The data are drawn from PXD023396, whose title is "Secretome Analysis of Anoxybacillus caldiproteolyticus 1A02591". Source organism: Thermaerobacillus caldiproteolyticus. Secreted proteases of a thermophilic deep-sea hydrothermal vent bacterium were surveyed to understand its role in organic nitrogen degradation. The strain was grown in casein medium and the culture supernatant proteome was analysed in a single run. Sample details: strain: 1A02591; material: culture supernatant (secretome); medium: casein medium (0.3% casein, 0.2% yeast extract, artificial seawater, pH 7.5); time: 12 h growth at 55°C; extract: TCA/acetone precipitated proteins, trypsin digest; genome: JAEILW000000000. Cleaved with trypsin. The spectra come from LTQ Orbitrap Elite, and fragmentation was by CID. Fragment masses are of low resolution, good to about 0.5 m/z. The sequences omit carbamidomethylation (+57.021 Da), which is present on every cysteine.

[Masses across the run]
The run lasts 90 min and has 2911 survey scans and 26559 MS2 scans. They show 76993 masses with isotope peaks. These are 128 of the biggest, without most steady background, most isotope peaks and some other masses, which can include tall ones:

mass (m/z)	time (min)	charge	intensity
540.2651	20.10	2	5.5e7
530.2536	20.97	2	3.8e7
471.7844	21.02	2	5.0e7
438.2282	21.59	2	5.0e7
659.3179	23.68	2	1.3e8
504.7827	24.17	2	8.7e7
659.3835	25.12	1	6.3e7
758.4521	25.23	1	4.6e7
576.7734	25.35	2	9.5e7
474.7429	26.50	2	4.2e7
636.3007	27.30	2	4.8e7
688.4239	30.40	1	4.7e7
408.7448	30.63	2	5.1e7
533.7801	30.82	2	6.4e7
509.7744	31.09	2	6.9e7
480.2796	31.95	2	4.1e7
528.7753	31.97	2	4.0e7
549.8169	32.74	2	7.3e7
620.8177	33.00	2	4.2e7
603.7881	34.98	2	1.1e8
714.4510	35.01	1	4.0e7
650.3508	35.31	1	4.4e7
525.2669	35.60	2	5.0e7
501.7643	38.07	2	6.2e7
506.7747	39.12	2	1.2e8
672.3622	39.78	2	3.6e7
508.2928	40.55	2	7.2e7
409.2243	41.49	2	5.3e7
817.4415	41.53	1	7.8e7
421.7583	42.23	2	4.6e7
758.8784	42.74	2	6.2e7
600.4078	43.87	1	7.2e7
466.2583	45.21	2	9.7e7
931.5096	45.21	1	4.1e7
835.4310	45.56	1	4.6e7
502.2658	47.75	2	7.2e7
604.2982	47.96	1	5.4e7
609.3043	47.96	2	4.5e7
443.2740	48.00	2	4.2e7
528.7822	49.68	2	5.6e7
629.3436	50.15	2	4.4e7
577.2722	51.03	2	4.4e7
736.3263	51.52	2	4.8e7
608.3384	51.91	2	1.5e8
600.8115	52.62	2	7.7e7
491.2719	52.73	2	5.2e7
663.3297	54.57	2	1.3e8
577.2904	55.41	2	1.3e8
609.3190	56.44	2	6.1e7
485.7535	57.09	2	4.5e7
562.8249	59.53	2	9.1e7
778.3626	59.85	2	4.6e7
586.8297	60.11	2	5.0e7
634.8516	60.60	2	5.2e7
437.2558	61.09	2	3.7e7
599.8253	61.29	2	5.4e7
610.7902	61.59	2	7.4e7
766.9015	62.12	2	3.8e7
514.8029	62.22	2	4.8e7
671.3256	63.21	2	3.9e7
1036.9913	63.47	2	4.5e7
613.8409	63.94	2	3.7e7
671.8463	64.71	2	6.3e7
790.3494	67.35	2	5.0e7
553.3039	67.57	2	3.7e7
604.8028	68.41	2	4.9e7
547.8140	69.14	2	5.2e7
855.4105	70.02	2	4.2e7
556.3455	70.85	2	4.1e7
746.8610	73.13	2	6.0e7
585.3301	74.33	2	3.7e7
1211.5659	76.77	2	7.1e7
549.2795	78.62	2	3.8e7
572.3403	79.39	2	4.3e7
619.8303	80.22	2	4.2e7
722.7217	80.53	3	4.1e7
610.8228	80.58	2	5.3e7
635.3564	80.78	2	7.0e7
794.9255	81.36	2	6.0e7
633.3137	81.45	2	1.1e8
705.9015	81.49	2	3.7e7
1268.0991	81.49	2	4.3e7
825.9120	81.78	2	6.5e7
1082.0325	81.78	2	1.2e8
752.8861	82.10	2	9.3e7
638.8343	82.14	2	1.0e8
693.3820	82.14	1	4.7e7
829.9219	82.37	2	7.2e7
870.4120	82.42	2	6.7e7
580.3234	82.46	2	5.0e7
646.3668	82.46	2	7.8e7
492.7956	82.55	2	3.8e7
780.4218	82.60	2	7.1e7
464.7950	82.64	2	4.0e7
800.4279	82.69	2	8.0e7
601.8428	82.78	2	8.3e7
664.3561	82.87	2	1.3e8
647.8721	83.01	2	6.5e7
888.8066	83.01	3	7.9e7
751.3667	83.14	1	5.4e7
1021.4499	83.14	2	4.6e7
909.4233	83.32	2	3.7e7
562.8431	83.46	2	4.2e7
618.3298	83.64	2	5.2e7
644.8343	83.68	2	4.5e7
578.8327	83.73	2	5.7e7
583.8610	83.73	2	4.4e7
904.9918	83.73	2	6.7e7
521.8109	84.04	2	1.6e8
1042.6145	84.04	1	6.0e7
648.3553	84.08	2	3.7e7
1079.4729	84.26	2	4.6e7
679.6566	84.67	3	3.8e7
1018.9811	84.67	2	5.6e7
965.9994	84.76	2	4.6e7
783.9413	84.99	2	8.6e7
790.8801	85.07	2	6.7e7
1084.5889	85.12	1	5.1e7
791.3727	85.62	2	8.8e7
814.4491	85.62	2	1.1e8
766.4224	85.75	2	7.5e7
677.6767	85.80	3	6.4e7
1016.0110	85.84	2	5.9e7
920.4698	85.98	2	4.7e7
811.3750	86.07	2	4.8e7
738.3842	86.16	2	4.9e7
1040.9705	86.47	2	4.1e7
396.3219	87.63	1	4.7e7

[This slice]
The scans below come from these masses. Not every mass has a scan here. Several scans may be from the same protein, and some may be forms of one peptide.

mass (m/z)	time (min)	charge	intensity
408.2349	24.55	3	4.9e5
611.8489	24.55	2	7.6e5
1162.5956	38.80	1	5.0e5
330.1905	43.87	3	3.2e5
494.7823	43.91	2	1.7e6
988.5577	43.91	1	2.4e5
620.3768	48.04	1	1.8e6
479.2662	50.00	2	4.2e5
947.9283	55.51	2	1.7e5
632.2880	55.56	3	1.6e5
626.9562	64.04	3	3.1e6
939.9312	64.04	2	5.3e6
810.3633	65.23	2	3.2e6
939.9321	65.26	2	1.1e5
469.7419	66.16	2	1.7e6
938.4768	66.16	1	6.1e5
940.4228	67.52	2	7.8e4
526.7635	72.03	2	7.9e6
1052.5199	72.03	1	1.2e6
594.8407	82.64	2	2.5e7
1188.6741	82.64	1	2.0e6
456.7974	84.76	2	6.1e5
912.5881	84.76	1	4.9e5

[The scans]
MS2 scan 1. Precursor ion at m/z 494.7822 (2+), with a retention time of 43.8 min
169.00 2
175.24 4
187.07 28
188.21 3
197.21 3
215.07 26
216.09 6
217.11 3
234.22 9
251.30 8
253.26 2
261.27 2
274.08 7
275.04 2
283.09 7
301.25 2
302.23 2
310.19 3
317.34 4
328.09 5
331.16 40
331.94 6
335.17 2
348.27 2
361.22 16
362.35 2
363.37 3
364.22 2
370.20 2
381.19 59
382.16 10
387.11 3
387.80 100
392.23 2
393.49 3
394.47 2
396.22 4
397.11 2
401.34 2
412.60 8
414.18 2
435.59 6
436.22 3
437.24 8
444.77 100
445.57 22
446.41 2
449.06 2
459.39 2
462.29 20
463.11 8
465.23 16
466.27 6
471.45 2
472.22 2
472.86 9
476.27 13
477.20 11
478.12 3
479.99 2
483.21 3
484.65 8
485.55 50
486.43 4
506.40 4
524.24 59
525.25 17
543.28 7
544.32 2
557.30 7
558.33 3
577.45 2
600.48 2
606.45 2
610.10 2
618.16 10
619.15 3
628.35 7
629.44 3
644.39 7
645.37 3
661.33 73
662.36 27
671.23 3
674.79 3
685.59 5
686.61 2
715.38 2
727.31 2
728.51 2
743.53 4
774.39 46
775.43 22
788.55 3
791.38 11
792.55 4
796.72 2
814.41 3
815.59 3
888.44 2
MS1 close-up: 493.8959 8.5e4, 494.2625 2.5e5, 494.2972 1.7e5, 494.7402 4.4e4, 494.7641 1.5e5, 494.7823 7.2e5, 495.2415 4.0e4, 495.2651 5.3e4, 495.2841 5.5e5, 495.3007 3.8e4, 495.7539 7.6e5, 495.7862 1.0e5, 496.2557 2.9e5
Peptide: TLIHYSVR
Confidence: 99%
Source protein: Aminopeptidase (HNR31_000594, A0A7V9Z4D5, Thermaerobacillus caldiproteolyticus)
Ion assignments:
m/z 274.08: y2
m/z 361.22: y3
m/z 524.24: y4
m/z 661.33: y5
m/z 331.16: y5^2+
m/z 774.39: y6
m/z 387.80: y6^2+
m/z 215.07: b2
m/z 328.09: b3
m/z 465.23: b4
m/z 628.35: b5
m/z 715.38: b6
m/z 814.41: b7
m/z 310.19: b3-18
m/z 187.07: a2
m/z 485.55: parent-18^2+
m/z 362.35: y3 iso1
m/z 466.27: b4 iso1
m/z 525.25: y4 iso1
m/z 629.44: b5 iso1
m/z 662.36: y5 iso1
m/z 775.43: y6 iso1

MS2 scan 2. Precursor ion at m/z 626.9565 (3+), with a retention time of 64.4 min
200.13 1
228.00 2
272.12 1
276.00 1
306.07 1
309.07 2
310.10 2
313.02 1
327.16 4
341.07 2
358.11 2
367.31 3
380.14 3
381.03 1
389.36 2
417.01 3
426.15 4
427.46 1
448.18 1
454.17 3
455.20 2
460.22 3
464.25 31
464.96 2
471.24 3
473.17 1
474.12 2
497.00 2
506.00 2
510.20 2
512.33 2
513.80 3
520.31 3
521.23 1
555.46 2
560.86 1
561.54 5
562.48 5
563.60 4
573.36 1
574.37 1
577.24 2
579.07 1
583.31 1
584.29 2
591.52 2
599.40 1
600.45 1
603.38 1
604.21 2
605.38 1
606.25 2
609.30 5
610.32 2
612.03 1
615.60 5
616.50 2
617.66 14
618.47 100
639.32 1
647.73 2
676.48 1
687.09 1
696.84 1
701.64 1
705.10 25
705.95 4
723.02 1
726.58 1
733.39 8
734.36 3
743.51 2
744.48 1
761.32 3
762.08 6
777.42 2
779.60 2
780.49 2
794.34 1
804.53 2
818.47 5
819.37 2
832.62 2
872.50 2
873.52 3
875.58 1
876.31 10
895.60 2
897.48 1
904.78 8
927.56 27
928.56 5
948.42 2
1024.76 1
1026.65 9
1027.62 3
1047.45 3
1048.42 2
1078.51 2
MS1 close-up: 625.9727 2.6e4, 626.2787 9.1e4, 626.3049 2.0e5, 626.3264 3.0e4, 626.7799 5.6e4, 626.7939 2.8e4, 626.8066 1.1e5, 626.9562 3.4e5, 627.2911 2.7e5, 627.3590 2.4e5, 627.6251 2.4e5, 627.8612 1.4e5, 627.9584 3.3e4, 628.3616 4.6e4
Peptide: AGDNINEFADVPDDKMK
Confidence: 98%
Source protein: Aminopeptidase (HNR31_000594, A0A7V9Z4D5, Thermaerobacillus caldiproteolyticus)
Ion assignments:
m/z 733.39: y6
m/z 647.73: y11^2+
m/z 705.10: y12^2+
m/z 761.32: y13^2+
m/z 818.47: y14^2+
m/z 876.31: y15^2+
m/z 904.78: y16^2+
m/z 471.24: b5
m/z 1047.45: b10
m/z 464.25: y12-18^3+
m/z 454.17: b5-17
m/z 734.36: y6 iso1
m/z 1048.42: b10 iso1

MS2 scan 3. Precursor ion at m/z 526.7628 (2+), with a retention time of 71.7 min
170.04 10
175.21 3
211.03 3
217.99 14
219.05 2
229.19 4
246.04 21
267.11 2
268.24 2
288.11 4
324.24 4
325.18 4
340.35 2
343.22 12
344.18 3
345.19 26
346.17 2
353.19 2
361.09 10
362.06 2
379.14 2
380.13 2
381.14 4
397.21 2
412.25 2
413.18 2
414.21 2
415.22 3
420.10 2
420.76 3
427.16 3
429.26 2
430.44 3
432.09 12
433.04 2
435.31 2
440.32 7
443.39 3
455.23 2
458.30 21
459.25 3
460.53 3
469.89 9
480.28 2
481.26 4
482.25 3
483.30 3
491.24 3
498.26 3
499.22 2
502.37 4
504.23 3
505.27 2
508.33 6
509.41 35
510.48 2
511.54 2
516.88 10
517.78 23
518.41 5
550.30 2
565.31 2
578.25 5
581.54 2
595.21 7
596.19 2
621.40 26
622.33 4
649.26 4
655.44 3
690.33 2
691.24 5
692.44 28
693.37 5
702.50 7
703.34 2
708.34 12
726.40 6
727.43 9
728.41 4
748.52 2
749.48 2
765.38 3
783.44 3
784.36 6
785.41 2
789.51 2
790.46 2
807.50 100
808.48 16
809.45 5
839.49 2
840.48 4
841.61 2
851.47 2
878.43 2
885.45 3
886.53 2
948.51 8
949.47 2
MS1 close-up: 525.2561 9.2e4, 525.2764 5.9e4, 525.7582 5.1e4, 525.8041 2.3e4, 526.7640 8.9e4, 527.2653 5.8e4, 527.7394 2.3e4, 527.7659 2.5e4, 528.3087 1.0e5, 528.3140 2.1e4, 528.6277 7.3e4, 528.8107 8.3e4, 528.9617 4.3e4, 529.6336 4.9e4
Peptide: NMDAYIGLR
Confidence: 99%
Source protein: Aminopeptidase (HNR31_000594, A0A7V9Z4D5, Thermaerobacillus caldiproteolyticus)
Ion assignments:
m/z 175.21: y1
m/z 288.11: y2
m/z 345.19: y3
m/z 458.30: y4
m/z 621.40: y5
m/z 692.44: y6
m/z 807.50: y7
m/z 469.89: y8^2+
m/z 246.04: b2
m/z 361.09: b3
m/z 432.09: b4
m/z 595.21: b5
m/z 708.34: b6
m/z 765.38: b7
m/z 878.43: b8
m/z 789.51: y7-18
m/z 343.22: b3-18
m/z 578.25: b5-17
m/z 690.33: b6-18
m/z 691.24: b6-17
m/z 217.99: a2
m/z 517.78: parent-18^2+
m/z 362.06: b3 iso1
m/z 433.04: b4 iso1
m/z 459.25: y4 iso1
m/z 596.19: b5 iso1
m/z 622.33: y5 iso1
m/z 693.37: y6 iso1
m/z 808.48: y7 iso1

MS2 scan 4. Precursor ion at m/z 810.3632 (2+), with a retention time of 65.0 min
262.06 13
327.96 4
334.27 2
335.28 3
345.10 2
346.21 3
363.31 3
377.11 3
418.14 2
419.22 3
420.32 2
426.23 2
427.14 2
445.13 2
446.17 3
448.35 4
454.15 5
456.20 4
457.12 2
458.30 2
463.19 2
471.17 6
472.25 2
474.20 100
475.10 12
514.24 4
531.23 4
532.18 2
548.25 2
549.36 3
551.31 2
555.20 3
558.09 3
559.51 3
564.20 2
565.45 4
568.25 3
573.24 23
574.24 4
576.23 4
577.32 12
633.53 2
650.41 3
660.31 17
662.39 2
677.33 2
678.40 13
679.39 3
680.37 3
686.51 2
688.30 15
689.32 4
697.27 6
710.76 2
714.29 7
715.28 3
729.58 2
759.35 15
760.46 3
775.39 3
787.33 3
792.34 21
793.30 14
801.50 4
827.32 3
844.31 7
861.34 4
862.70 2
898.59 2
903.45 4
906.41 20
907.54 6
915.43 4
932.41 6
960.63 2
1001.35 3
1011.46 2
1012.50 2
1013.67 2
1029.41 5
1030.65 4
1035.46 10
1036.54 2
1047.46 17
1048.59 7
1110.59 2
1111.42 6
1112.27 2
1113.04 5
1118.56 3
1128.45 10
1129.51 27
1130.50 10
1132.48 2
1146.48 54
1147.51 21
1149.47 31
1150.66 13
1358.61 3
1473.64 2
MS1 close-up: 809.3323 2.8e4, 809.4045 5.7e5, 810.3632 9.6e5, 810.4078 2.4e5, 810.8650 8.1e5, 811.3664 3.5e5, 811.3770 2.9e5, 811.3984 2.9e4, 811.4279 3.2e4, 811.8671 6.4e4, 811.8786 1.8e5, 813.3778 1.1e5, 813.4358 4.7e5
Compared with scan 2, the neutral mass is about 259.14 Da lighter. Shared peaks include scan 2's b5 and b10. Moved by the same mass: scan 2's y6 to 474.20 (y4 here).
Peptide: AGDNINEFADVPDDK
Confidence: 99%
Source protein: Aminopeptidase (HNR31_000594, A0A7V9Z4D5, Thermaerobacillus caldiproteolyticus)
Ion assignments:
m/z 262.06: y2
m/z 377.11: y3
m/z 474.20: y4
m/z 573.24: y5
m/z 688.30: y6
m/z 759.35: y7
m/z 906.41: y8
m/z 1035.46: y9
m/z 1149.47: y10
m/z 471.17: b5
m/z 714.29: b7
m/z 861.34: b8
m/z 932.41: b9
m/z 1047.46: b10
m/z 1146.48: b11
m/z 456.20: y4-18
m/z 555.20: y5-18
m/z 1132.48: y10-17
m/z 454.15: b5-17
m/z 568.25: b6-17
m/z 697.27: b7-17
m/z 844.31: b8-17
m/z 915.43: b9-17
m/z 1029.41: b10-18
m/z 1128.45: b11-18
m/z 1129.51: b11-17
m/z 472.25: b5 iso1
m/z 475.10: y4 iso1
m/z 574.24: y5 iso1
m/z 689.32: y6 iso1
m/z 715.28: b7 iso1
m/z 760.46: y7 iso1
m/z 907.54: y8 iso1
m/z 1036.54: y9 iso1
m/z 1048.59: b10 iso1
m/z 1130.50: b11-17 iso1
m/z 1147.51: b11 iso1
m/z 1150.66: y10 iso1

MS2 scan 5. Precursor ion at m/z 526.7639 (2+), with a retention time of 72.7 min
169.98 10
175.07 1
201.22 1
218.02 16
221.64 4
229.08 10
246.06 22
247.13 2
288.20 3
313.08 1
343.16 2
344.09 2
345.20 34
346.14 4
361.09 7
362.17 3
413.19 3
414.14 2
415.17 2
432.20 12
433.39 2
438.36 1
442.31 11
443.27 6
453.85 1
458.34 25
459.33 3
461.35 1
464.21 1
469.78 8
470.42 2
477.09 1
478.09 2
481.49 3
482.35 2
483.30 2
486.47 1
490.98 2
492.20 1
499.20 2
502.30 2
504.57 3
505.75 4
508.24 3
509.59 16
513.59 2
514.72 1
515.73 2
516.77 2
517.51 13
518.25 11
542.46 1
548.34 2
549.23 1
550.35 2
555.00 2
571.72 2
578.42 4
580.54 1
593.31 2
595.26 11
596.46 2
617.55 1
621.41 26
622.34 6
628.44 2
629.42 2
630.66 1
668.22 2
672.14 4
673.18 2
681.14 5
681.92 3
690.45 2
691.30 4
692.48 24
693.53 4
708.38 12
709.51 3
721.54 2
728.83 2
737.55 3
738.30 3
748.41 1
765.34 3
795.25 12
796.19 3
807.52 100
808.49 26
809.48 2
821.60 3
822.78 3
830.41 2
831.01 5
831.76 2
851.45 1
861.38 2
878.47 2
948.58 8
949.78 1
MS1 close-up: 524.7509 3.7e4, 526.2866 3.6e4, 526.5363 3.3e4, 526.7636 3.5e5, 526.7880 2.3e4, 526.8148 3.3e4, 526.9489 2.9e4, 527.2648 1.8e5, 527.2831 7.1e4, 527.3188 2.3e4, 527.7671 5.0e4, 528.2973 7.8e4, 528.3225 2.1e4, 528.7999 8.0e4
The same precursor as scan 3. Recurring here: scan 3's b8, y2, y3, y4, y5, y6, y7 and y8^2+.
Peptide: NMDAYIGLR
Confidence: 99%
Source protein: Aminopeptidase (HNR31_000594, A0A7V9Z4D5, Thermaerobacillus caldiproteolyticus)
Ion assignments:
m/z 288.20: y2
m/z 345.20: y3
m/z 458.34: y4
m/z 621.41: y5
m/z 692.48: y6
m/z 807.52: y7
m/z 469.78: y8^2+
m/z 246.06: b2
m/z 361.09: b3
m/z 432.20: b4
m/z 595.26: b5
m/z 708.38: b6
m/z 765.34: b7
m/z 878.47: b8
m/z 229.08: b2-17
m/z 344.09: b3-17
m/z 415.17: b4-17
m/z 691.30: b6-17
m/z 218.02: a2
m/z 433.39: b4 iso1
m/z 459.33: y4 iso1
m/z 596.46: b5 iso1
m/z 622.34: y5 iso1
m/z 693.53: y6 iso1
m/z 709.51: b6 iso1
m/z 808.49: y7 iso1

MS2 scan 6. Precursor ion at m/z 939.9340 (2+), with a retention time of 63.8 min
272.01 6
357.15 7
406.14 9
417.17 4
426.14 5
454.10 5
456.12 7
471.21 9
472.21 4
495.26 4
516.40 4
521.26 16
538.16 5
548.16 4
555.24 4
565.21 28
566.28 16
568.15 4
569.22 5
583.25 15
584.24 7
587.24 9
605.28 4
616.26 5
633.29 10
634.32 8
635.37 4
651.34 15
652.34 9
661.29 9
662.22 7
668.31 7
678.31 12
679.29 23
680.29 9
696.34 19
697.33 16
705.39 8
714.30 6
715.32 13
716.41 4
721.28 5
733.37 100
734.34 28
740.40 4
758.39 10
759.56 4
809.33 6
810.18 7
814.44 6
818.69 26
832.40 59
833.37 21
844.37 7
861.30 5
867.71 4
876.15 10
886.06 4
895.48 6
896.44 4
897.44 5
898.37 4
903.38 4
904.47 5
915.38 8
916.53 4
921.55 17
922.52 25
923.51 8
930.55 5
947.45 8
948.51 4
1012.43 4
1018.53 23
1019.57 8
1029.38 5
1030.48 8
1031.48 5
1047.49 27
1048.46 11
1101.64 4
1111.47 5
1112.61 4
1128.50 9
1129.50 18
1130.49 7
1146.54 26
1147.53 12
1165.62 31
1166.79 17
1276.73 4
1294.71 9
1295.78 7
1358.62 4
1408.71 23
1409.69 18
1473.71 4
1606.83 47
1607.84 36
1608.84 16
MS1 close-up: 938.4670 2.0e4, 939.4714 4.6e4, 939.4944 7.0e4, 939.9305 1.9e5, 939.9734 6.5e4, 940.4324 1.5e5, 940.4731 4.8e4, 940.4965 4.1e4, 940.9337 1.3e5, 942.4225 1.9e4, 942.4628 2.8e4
Same neutral mass as scan 2, in a different charge state. Shared peaks include that scan's b5, b10, y6, y14^2+ and y15^2+.
Peptide: AGDNINEFADVPDDKMK
Confidence: 99%
Source protein: Aminopeptidase (HNR31_000594, A0A7V9Z4D5, Thermaerobacillus caldiproteolyticus)
Ion assignments:
m/z 406.14: y3
m/z 521.26: y4
m/z 733.37: y6
m/z 832.40: y7
m/z 947.45: y8
m/z 1018.53: y9
m/z 1165.62: y10
m/z 583.25: y10^2+
m/z 1294.71: y11
m/z 1408.71: y12
m/z 818.69: y14^2+
m/z 876.15: y15^2+
m/z 471.21: b5
m/z 714.30: b7
m/z 861.30: b8
m/z 1047.49: b10
m/z 1146.54: b11
m/z 1358.62: b13
m/z 1473.71: b14
m/z 715.32: y6-18
m/z 814.44: y7-18
m/z 696.34: b7-18
m/z 844.37: b8-17
m/z 915.38: b9-17
m/z 1029.38: b10-18
m/z 1030.48: b10-17
m/z 1128.50: b11-18
m/z 1129.50: b11-17
m/z 734.34: y6 iso1
m/z 833.37: y7 iso1
m/z 916.53: b9-17 iso1
m/z 948.51: y8 iso1
m/z 1019.57: y9 iso1
m/z 1031.48: b10-17 iso1
m/z 1048.46: b10 iso1
m/z 1130.49: b11-17 iso1
m/z 1166.79: y10 iso1
m/z 1295.78: y11 iso1
m/z 1409.69: y12 iso1

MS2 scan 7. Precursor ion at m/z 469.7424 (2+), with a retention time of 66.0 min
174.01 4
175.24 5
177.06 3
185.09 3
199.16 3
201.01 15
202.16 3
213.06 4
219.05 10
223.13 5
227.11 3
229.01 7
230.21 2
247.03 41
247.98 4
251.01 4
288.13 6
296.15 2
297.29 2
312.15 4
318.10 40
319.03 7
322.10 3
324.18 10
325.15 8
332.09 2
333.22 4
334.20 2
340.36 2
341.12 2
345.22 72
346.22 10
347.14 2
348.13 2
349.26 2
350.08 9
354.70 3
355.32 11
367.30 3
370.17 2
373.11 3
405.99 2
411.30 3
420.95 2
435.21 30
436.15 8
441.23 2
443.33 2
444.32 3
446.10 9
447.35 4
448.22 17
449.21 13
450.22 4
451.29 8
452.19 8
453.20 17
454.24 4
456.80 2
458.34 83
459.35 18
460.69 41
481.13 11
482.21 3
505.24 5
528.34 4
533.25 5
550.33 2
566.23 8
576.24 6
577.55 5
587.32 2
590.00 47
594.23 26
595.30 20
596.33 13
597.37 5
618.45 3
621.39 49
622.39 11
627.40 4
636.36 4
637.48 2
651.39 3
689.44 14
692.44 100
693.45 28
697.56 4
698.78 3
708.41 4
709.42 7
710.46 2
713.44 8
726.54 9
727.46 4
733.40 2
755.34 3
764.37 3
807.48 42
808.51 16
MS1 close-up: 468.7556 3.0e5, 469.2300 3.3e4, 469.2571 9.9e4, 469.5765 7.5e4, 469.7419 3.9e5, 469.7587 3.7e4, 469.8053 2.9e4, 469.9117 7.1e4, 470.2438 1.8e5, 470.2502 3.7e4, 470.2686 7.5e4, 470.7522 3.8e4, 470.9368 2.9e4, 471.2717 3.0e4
Compared with scan 3, this peptide measures about 114.04 Da lighter. The peaks in common include scan 3's y1, y2, y3, y4, y5, y6 and y7. Shifted by that mass: that scan's b3 to 247.03 (b2 here), b4 to 318.10 (b3 here), b5 to 481.13 (b4 here), b6 to 594.23 (b5 here), b7 to 651.39 (b6 here).
Peptide: MDAYIGLR
Confidence: 99%
Source protein: Aminopeptidase (HNR31_000594, A0A7V9Z4D5, Thermaerobacillus caldiproteolyticus)
Ion assignments:
m/z 175.24: y1
m/z 288.13: y2
m/z 345.22: y3
m/z 458.34: y4
m/z 621.39: y5
m/z 692.44: y6
m/z 807.48: y7
m/z 247.03: b2
m/z 318.10: b3
m/z 481.13: b4
m/z 594.23: b5
m/z 651.39: b6
m/z 764.37: b7
m/z 441.23: y4-17
m/z 229.01: b2-18
m/z 576.24: b5-18
m/z 219.05: a2
m/z 453.20: a4
m/z 566.23: a5
m/z 460.69: parent-18^2+
m/z 459.35: y4 iso1
m/z 482.21: b4 iso1
m/z 622.39: y5 iso1
m/z 693.45: y6 iso1
m/z 808.51: y7 iso1

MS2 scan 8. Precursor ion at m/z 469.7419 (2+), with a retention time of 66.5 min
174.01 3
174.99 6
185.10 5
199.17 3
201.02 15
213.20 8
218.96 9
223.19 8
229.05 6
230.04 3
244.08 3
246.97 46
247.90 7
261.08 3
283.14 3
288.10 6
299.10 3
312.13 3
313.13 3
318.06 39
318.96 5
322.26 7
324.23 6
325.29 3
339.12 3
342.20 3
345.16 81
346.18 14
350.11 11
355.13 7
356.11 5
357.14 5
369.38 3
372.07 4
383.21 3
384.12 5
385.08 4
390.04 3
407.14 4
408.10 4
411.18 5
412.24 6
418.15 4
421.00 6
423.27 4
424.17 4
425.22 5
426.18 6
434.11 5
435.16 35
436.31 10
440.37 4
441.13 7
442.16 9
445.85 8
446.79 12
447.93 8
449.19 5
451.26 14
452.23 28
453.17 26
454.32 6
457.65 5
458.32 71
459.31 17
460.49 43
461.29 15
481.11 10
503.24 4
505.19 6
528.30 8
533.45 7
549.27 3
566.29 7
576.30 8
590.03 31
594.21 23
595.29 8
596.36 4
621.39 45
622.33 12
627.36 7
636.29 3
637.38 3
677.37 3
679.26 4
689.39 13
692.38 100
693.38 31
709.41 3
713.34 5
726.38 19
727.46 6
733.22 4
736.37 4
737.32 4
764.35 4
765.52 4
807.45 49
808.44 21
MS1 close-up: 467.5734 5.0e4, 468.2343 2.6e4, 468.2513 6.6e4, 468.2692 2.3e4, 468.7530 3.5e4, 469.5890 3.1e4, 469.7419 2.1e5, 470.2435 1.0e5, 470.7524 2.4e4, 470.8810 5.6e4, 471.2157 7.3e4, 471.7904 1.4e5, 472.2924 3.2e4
The same precursor as scan 7. Shared peaks include scan 7's b7, y1, y2, y3, y4, y5, y6 and y7.
Peptide: MDAYIGLR
Confidence: 99%
Source protein: Aminopeptidase (HNR31_000594, A0A7V9Z4D5, Thermaerobacillus caldiproteolyticus)
Ion assignments:
m/z 174.99: y1
m/z 288.10: y2
m/z 345.16: y3
m/z 458.32: y4
m/z 621.39: y5
m/z 692.38: y6
m/z 807.45: y7
m/z 246.97: b2
m/z 318.06: b3
m/z 481.11: b4
m/z 594.21: b5
m/z 764.35: b7
m/z 229.05: b2-18
m/z 576.30: b5-18
m/z 218.96: a2
m/z 460.49: parent-18^2+
m/z 459.31: y4 iso1
m/z 595.29: b5 iso1
m/z 622.33: y5 iso1
m/z 693.38: y6 iso1
m/z 808.44: y7 iso1

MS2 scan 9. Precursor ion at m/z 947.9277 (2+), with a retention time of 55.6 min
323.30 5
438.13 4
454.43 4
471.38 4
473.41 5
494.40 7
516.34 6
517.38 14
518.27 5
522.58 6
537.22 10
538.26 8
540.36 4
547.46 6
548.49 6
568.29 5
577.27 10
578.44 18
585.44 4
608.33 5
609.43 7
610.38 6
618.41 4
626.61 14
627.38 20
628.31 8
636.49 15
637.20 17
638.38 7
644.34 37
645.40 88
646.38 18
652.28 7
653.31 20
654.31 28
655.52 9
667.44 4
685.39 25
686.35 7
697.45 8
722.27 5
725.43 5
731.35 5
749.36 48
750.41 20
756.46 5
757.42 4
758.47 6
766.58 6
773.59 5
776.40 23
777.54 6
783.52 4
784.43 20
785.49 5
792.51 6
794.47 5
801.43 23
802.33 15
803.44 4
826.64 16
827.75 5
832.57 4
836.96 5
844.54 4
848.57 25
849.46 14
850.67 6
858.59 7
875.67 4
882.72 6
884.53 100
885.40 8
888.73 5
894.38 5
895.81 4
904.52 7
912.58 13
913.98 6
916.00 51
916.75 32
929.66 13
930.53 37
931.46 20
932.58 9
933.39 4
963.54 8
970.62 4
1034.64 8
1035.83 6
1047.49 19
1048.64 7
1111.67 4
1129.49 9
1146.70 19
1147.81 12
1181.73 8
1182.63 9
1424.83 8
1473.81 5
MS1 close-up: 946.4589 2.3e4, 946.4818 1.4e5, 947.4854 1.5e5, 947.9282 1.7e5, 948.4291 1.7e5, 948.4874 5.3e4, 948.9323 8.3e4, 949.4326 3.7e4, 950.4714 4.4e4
Compared with scan 6, this peptide measures about 15.99 Da heavier. The peaks in common include scan 6's b5, b10, b11 and b14. Moved by the same mass: that scan's y4 to 537.22, y6 to 749.36, y7 to 848.57, y8 to 963.54, y9 to 1034.64.
Peptide: AGDNINEFADVPDDKM(ox)K
Confidence: 99%
Source protein: Aminopeptidase (HNR31_000594, A0A7V9Z4D5, Thermaerobacillus caldiproteolyticus)
Ion assignments:
m/z 537.22: y4
m/z 652.28: y5
m/z 749.36: y6
m/z 848.57: y7
m/z 963.54: y8
m/z 1034.64: y9
m/z 1181.73: y10
m/z 1424.83: y12
m/z 826.64: y14^2+
m/z 912.58: y16^2+
m/z 471.38: b5
m/z 585.44: b6
m/z 1047.49: b10
m/z 1146.70: b11
m/z 1473.81: b14
m/z 801.43: b15^2+
m/z 731.35: y6-18
m/z 568.29: b6-17
m/z 697.45: b7-17
m/z 844.54: b8-17
m/z 1129.49: b11-17
m/z 750.41: y6 iso1
m/z 849.46: y7 iso1
m/z 1035.83: y9 iso1
m/z 1048.64: b10 iso1
m/z 1147.81: b11 iso1

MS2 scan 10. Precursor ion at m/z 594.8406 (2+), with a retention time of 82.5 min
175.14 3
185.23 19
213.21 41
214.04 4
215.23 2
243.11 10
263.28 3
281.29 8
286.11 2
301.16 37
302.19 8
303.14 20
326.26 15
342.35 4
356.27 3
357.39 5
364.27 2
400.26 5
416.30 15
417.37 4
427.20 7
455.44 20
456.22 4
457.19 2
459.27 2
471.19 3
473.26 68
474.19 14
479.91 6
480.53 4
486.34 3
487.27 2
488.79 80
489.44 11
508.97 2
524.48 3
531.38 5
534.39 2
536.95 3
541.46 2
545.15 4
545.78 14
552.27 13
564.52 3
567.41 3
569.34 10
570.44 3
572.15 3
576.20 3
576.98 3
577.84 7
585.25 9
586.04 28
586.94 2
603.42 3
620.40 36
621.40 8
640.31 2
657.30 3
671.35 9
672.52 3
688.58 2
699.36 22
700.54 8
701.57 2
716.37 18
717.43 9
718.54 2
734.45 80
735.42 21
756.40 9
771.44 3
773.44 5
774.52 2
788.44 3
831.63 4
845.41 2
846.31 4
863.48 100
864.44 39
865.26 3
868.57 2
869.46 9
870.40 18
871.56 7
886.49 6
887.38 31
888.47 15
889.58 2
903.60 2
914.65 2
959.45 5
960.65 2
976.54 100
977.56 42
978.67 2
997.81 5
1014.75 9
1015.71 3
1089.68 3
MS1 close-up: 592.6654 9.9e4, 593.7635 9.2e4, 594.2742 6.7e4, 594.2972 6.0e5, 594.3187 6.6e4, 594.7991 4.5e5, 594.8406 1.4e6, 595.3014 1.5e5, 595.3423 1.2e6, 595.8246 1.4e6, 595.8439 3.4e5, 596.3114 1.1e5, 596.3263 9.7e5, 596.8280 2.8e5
Peptide: VLIENFGLQR
Confidence: 99%
Source protein: Aminopeptidase (HNR31_000594, A0A7V9Z4D5, Thermaerobacillus caldiproteolyticus)
Ion assignments:
m/z 175.14: y1
m/z 303.14: y2
m/z 416.30: y3
m/z 473.26: y4
m/z 620.40: y5
m/z 734.45: y6
m/z 863.48: y7
m/z 976.54: y8
m/z 488.79: y8^2+
m/z 1089.68: y9
m/z 213.21: b2
m/z 326.26: b3
m/z 455.44: b4
m/z 569.34: b5
m/z 716.37: b6
m/z 773.44: b7
m/z 886.49: b8
m/z 1014.75: b9
m/z 603.42: y5-17
m/z 845.41: y7-18
m/z 552.27: b5-17
m/z 699.36: b6-17
m/z 756.40: b7-17
m/z 868.57: b8-18
m/z 869.46: b8-17
m/z 185.23: a2
m/z 586.04: parent-18^2+
m/z 417.37: y3 iso1
m/z 474.19: y4 iso1
m/z 570.44: b5 iso1
m/z 621.40: y5 iso1
m/z 700.54: b6-17 iso1
m/z 735.42: y6 iso1
m/z 774.52: b7 iso1
m/z 864.44: y7 iso1
m/z 977.56: y8 iso1
m/z 1015.71: b9 iso1

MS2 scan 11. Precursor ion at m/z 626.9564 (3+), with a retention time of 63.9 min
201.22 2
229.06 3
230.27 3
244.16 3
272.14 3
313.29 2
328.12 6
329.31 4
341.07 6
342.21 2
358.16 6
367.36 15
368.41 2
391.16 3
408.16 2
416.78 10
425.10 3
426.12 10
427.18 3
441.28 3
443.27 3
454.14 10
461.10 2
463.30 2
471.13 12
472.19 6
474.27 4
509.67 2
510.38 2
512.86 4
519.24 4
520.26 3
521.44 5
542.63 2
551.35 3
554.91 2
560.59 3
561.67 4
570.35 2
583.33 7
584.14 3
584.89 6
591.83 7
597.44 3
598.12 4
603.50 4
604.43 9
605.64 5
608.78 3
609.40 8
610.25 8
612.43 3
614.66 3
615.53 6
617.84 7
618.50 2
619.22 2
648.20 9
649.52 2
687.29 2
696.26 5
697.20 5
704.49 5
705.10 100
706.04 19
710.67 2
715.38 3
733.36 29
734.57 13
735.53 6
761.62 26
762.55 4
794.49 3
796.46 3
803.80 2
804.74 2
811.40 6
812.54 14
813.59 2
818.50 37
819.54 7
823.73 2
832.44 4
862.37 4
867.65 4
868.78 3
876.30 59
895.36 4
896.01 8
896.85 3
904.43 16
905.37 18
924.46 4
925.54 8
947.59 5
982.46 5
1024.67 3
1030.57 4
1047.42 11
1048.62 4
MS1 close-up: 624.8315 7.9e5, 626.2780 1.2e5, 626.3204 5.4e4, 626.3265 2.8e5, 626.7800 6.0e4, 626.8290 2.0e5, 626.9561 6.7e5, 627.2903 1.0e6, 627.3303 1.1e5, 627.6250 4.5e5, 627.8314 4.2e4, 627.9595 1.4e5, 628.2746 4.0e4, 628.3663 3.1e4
The same precursor as scan 2. Recurring here: scan 2's b10, y6, y11^2+, y12^2+, y13^2+, y14^2+, y15^2+ and y16^2+.
Peptide: AGDNINEFADVPDDKMK
Confidence: 99%
Source protein: Aminopeptidase (HNR31_000594, A0A7V9Z4D5, Thermaerobacillus caldiproteolyticus)
Ion assignments:
m/z 733.36: y6
m/z 367.36: y6^2+
m/z 832.44: y7
m/z 416.78: y7^2+
m/z 648.20: y11^2+
m/z 705.10: y12^2+
m/z 761.62: y13^2+
m/z 818.50: y14^2+
m/z 876.30: y15^2+
m/z 904.43: y16^2+
m/z 244.16: b3
m/z 358.16: b4
m/z 471.13: b5
m/z 1047.42: b10
m/z 454.14: b5-17
m/z 1048.62: b10 iso1

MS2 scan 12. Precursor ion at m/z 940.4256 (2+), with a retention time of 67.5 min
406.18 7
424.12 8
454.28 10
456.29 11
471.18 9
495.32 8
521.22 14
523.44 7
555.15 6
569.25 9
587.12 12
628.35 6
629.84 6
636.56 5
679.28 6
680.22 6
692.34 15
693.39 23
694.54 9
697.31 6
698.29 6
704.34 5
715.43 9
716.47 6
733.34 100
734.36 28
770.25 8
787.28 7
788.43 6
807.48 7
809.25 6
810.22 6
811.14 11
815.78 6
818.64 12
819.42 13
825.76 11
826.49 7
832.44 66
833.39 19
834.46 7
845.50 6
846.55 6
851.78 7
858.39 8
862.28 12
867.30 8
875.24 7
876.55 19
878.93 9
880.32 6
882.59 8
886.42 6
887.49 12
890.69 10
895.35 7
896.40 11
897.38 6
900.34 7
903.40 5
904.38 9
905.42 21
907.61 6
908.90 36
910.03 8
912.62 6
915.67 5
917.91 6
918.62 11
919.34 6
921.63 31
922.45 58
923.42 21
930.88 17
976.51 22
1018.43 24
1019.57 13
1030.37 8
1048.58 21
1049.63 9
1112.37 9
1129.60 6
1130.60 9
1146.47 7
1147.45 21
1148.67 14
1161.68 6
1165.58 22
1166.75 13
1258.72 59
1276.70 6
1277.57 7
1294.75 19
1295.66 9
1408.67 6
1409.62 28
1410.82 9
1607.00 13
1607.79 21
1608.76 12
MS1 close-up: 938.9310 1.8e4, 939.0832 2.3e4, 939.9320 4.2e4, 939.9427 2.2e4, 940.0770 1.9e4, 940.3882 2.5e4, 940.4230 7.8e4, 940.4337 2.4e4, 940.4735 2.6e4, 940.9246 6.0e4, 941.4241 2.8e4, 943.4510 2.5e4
Against scan 6, this peptide measures about 0.98 Da heavier. Shared peaks include that scan's y3, y4, y6, y7, y9, y10, y11 and y15^2+.
Peptide: AGDNIN(deam)EFADVPDDKMK
Confidence: 80%
Close rivals: AGDN(deam)INEFADVPDDKMK (20%)
Source protein: Aminopeptidase (HNR31_000594, A0A7V9Z4D5, Thermaerobacillus caldiproteolyticus)
Ion assignments (first sequence):
m/z 406.18: y3
m/z 521.22: y4
m/z 733.34: y6
m/z 832.44: y7
m/z 1018.43: y9
m/z 1165.58: y10
m/z 1294.75: y11
m/z 1409.62: y12
m/z 876.55: y15^2+
m/z 471.18: b5
m/z 862.28: b8
m/z 1147.45: b11
m/z 1276.70: y11-18
m/z 1277.57: y11-17
m/z 454.28: b5-17
m/z 569.25: b6-17
m/z 697.31: b7-18
m/z 698.29: b7-17
m/z 1030.37: b10-18
m/z 1129.60: b11-18
m/z 715.43: b7 or y6-18
m/z 734.36: y6 iso1
m/z 833.39: y7 iso1
m/z 1019.57: y9 iso1
m/z 1166.75: y10 iso1
m/z 1295.66: y11 iso1
m/z 1410.82: y12 iso1

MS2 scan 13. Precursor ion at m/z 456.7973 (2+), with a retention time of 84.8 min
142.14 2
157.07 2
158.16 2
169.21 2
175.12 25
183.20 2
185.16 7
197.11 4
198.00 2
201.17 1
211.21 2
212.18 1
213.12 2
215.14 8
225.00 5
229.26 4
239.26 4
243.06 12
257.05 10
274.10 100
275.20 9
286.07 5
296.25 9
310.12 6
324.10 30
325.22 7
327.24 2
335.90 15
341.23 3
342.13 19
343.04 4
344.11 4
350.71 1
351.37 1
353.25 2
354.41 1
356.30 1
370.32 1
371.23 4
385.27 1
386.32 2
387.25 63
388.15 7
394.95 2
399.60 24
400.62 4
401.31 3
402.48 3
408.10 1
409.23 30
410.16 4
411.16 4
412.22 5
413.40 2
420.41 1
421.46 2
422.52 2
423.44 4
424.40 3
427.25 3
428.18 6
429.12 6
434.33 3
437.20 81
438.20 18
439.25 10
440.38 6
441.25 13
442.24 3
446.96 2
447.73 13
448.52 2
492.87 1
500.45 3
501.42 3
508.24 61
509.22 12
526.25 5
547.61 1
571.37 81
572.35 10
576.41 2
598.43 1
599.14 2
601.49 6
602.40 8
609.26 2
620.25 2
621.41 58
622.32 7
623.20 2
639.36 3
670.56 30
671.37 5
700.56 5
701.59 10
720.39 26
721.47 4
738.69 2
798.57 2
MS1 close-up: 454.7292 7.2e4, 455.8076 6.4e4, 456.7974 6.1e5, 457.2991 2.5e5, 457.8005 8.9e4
Peptide: ELVIALVR
Confidence: 99%
Source protein: Aminopeptidase (HNR31_000594, A0A7V9Z4D5, Thermaerobacillus caldiproteolyticus)
Ion assignments:
m/z 175.12: y1
m/z 274.10: y2
m/z 387.25: y3
m/z 571.37: y5
m/z 670.56: y6
m/z 335.90: y6^2+
m/z 243.06: b2
m/z 342.13: b3
m/z 526.25: b5
m/z 639.36: b6
m/z 257.05: y2-17
m/z 441.25: y4-17
m/z 225.00: b2-18
m/z 324.10: b3-18
m/z 437.20: b4-18
m/z 508.24: b5-18
m/z 621.41: b6-18
m/z 720.39: b7-18
m/z 215.14: a2
m/z 447.73: parent-18^2+
m/z 388.15: y3 iso1
m/z 438.20: b4-18 iso1
m/z 442.24: y4-17 iso1
m/z 509.22: b5-18 iso1
m/z 572.35: y5 iso1
m/z 622.32: b6-18 iso1
m/z 671.37: y6 iso1
m/z 721.47: b7-18 iso1

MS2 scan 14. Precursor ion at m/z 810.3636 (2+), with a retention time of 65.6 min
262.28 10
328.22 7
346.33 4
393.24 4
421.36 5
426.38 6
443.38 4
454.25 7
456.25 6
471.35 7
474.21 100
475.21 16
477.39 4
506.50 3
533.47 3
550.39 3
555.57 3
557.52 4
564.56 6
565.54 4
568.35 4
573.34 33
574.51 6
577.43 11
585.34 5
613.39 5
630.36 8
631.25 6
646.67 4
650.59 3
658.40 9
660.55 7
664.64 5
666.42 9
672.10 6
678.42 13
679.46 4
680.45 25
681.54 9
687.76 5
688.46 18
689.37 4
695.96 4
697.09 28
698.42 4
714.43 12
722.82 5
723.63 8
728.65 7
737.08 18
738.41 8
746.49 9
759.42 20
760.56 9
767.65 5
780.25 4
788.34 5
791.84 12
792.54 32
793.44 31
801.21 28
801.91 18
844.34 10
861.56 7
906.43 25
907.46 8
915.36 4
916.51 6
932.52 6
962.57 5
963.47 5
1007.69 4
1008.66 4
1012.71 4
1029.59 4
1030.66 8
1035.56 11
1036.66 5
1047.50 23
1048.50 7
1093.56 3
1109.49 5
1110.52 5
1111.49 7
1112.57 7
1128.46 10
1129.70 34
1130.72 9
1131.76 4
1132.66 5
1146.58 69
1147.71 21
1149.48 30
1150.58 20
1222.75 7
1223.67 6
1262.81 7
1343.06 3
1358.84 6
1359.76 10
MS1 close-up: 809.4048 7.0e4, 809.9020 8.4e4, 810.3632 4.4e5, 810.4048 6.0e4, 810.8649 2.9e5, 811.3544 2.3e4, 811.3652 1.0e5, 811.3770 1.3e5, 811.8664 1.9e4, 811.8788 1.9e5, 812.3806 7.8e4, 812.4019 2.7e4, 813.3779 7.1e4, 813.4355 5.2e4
Same precursor as scan 4. The peaks in common include that scan's y2, y4, y5, y6, y7, y8, y9 and y10.
Peptide: AGDNINEFADVPDDK
Confidence: 99%
Source protein: Aminopeptidase (HNR31_000594, A0A7V9Z4D5, Thermaerobacillus caldiproteolyticus)
Ion assignments:
m/z 262.28: y2
m/z 474.21: y4
m/z 573.34: y5
m/z 688.46: y6
m/z 759.42: y7
m/z 906.43: y8
m/z 1035.56: y9
m/z 1149.48: y10
m/z 746.49: y13^2+
m/z 471.35: b5
m/z 585.34: b6
m/z 714.43: b7
m/z 861.56: b8
m/z 932.52: b9
m/z 1047.50: b10
m/z 1146.58: b11
m/z 456.25: y4-18
m/z 454.25: b5-17
m/z 568.35: b6-17
m/z 844.34: b8-17
m/z 915.36: b9-17
m/z 1128.46: b11-18
m/z 443.38: a5
m/z 801.21: parent-18^2+
m/z 475.21: y4 iso1
m/z 574.51: y5 iso1
m/z 689.37: y6 iso1
m/z 760.56: y7 iso1
m/z 907.46: y8 iso1
m/z 1036.66: y9 iso1
m/z 1048.50: b10 iso1
m/z 1147.71: b11 iso1
m/z 1150.58: y10 iso1

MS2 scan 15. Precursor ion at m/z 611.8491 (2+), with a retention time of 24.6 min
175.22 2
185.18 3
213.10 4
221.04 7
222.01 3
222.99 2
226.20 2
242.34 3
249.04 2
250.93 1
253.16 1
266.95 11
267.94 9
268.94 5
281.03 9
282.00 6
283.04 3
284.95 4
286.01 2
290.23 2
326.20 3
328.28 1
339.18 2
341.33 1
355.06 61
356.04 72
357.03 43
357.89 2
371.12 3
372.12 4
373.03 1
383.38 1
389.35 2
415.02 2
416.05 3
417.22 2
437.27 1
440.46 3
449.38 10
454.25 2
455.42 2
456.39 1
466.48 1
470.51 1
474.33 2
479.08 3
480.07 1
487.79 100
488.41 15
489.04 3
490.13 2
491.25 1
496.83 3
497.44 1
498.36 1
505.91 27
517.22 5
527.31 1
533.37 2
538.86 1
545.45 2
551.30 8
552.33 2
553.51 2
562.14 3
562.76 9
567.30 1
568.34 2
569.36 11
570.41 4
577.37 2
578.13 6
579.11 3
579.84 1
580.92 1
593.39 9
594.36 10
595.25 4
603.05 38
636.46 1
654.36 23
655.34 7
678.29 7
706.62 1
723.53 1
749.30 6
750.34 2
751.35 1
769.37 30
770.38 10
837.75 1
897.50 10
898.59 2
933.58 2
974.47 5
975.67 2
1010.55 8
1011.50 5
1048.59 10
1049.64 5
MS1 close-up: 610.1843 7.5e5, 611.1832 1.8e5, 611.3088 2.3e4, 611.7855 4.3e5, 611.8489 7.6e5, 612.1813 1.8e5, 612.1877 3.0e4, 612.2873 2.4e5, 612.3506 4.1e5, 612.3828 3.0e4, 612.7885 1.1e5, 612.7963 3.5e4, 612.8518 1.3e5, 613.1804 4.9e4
Peptide: VLLKDHQVDR
Confidence: 99%
Source protein: Aminopeptidase (HNR31_000594, A0A7V9Z4D5, Thermaerobacillus caldiproteolyticus)
Ion assignments:
m/z 517.22: y4
m/z 654.36: y5
m/z 769.37: y6
m/z 897.50: y7
m/z 449.38: y7^2+
m/z 1010.55: y8
m/z 505.91: y8^2+
m/z 562.76: y9^2+
m/z 213.10: b2
m/z 326.20: b3
m/z 454.25: b4
m/z 569.36: b5
m/z 1048.59: b9
m/z 371.12: y3-18
m/z 372.12: y3-17
m/z 551.30: b5-18
m/z 185.18: a2
m/z 603.05: parent-18^2+
m/z 570.41: b5 iso1
m/z 655.34: y5 iso1
m/z 770.38: y6 iso1
m/z 898.59: y7 iso1
m/z 1011.50: y8 iso1
m/z 1049.64: b9 iso1

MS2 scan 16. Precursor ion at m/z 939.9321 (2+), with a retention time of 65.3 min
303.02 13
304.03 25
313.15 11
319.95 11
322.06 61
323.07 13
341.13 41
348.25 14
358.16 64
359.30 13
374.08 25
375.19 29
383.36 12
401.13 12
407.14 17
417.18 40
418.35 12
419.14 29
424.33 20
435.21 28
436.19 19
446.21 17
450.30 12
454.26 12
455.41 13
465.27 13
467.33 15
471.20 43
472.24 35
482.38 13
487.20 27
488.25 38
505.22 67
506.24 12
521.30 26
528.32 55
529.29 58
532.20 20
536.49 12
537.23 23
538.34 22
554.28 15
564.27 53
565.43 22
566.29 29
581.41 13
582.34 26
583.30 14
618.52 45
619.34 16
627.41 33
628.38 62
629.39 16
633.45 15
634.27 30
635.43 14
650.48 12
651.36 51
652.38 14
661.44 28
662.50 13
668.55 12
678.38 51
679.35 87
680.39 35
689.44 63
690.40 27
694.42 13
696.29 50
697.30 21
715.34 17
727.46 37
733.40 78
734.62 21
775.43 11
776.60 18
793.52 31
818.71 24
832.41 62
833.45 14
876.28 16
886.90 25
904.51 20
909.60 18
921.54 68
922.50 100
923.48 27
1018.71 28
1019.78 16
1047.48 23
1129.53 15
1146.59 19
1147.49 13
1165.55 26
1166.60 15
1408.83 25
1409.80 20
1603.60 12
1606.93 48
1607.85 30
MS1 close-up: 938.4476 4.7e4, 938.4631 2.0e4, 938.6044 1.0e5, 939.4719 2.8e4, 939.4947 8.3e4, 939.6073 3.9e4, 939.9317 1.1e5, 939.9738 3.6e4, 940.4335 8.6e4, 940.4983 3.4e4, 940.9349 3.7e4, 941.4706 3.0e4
The same neutral mass as scan 2, in a different charge state. Shared peaks include that scan's b5, b10 and y6.
Peptide: AGDNINEFADVPDDKMK
Confidence: 99%
Source protein: Aminopeptidase (HNR31_000594, A0A7V9Z4D5, Thermaerobacillus caldiproteolyticus)
Ion assignments:
m/z 521.30: y4
m/z 733.40: y6
m/z 832.41: y7
m/z 1165.55: y10
m/z 1408.83: y12
m/z 358.16: b4
m/z 471.20: b5
m/z 1047.48: b10
m/z 1146.59: b11
m/z 715.34: y6-18
m/z 341.13: b4-17
m/z 454.26: b5-17
m/z 696.29: b7-18
m/z 1129.53: b11-17
m/z 904.51: y16^2+ or a9
m/z 359.30: b4 iso1
m/z 833.45: y7 iso1
m/z 1147.49: b11 iso1
m/z 1166.60: y10 iso1
m/z 1409.80: y12 iso1

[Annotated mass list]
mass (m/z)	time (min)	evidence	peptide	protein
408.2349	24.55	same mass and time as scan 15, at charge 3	VLLKDHQVDR	Aminopeptidase (A0A7V9Z4D5)
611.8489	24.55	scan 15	VLLKDHQVDR	Aminopeptidase (A0A7V9Z4D5)
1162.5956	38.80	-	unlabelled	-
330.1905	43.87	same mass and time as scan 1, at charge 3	TLIHYSVR	Aminopeptidase (A0A7V9Z4D5)
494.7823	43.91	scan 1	TLIHYSVR	Aminopeptidase (A0A7V9Z4D5)
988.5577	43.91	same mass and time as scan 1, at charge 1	TLIHYSVR	Aminopeptidase (A0A7V9Z4D5)
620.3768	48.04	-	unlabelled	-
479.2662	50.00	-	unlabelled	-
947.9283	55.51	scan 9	AGDNINEFADVPDDKM(ox)K	Aminopeptidase (A0A7V9Z4D5)
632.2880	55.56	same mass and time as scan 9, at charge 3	AGDNINEFADVPDDKM(ox)K	Aminopeptidase (A0A7V9Z4D5)
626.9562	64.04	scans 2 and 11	AGDNINEFADVPDDKMK	Aminopeptidase (A0A7V9Z4D5)
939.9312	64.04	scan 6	AGDNINEFADVPDDKMK	Aminopeptidase (A0A7V9Z4D5)
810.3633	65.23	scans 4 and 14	AGDNINEFADVPDDK	Aminopeptidase (A0A7V9Z4D5)
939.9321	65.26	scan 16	AGDNINEFADVPDDKMK	Aminopeptidase (A0A7V9Z4D5)
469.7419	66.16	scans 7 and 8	MDAYIGLR	Aminopeptidase (A0A7V9Z4D5)
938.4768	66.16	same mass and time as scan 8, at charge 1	MDAYIGLR	Aminopeptidase (A0A7V9Z4D5)
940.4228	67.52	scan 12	AGDNIN(deam)EFADVPDDKMK (site uncertain)	Aminopeptidase (A0A7V9Z4D5)
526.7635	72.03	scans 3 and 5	NMDAYIGLR	Aminopeptidase (A0A7V9Z4D5)
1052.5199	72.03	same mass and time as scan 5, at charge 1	NMDAYIGLR	Aminopeptidase (A0A7V9Z4D5)
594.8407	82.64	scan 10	VLIENFGLQR	Aminopeptidase (A0A7V9Z4D5)
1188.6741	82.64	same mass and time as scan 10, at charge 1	VLIENFGLQR	Aminopeptidase (A0A7V9Z4D5)
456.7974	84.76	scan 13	ELVIALVR	Aminopeptidase (A0A7V9Z4D5)
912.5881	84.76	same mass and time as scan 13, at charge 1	ELVIALVR	Aminopeptidase (A0A7V9Z4D5)

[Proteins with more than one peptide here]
- Scans 1, 2, 3, 4, 5, 6, 7, 8, 9, 10, 11, 12, 13, 14, 15 and 16: 8 peptides of Aminopeptidase (HNR31_000594, A0A7V9Z4D5, Thermaerobacillus caldiproteolyticus). These scans cover residues 12-19, 26-43, 54-63 and 87-112 of its 371 residues.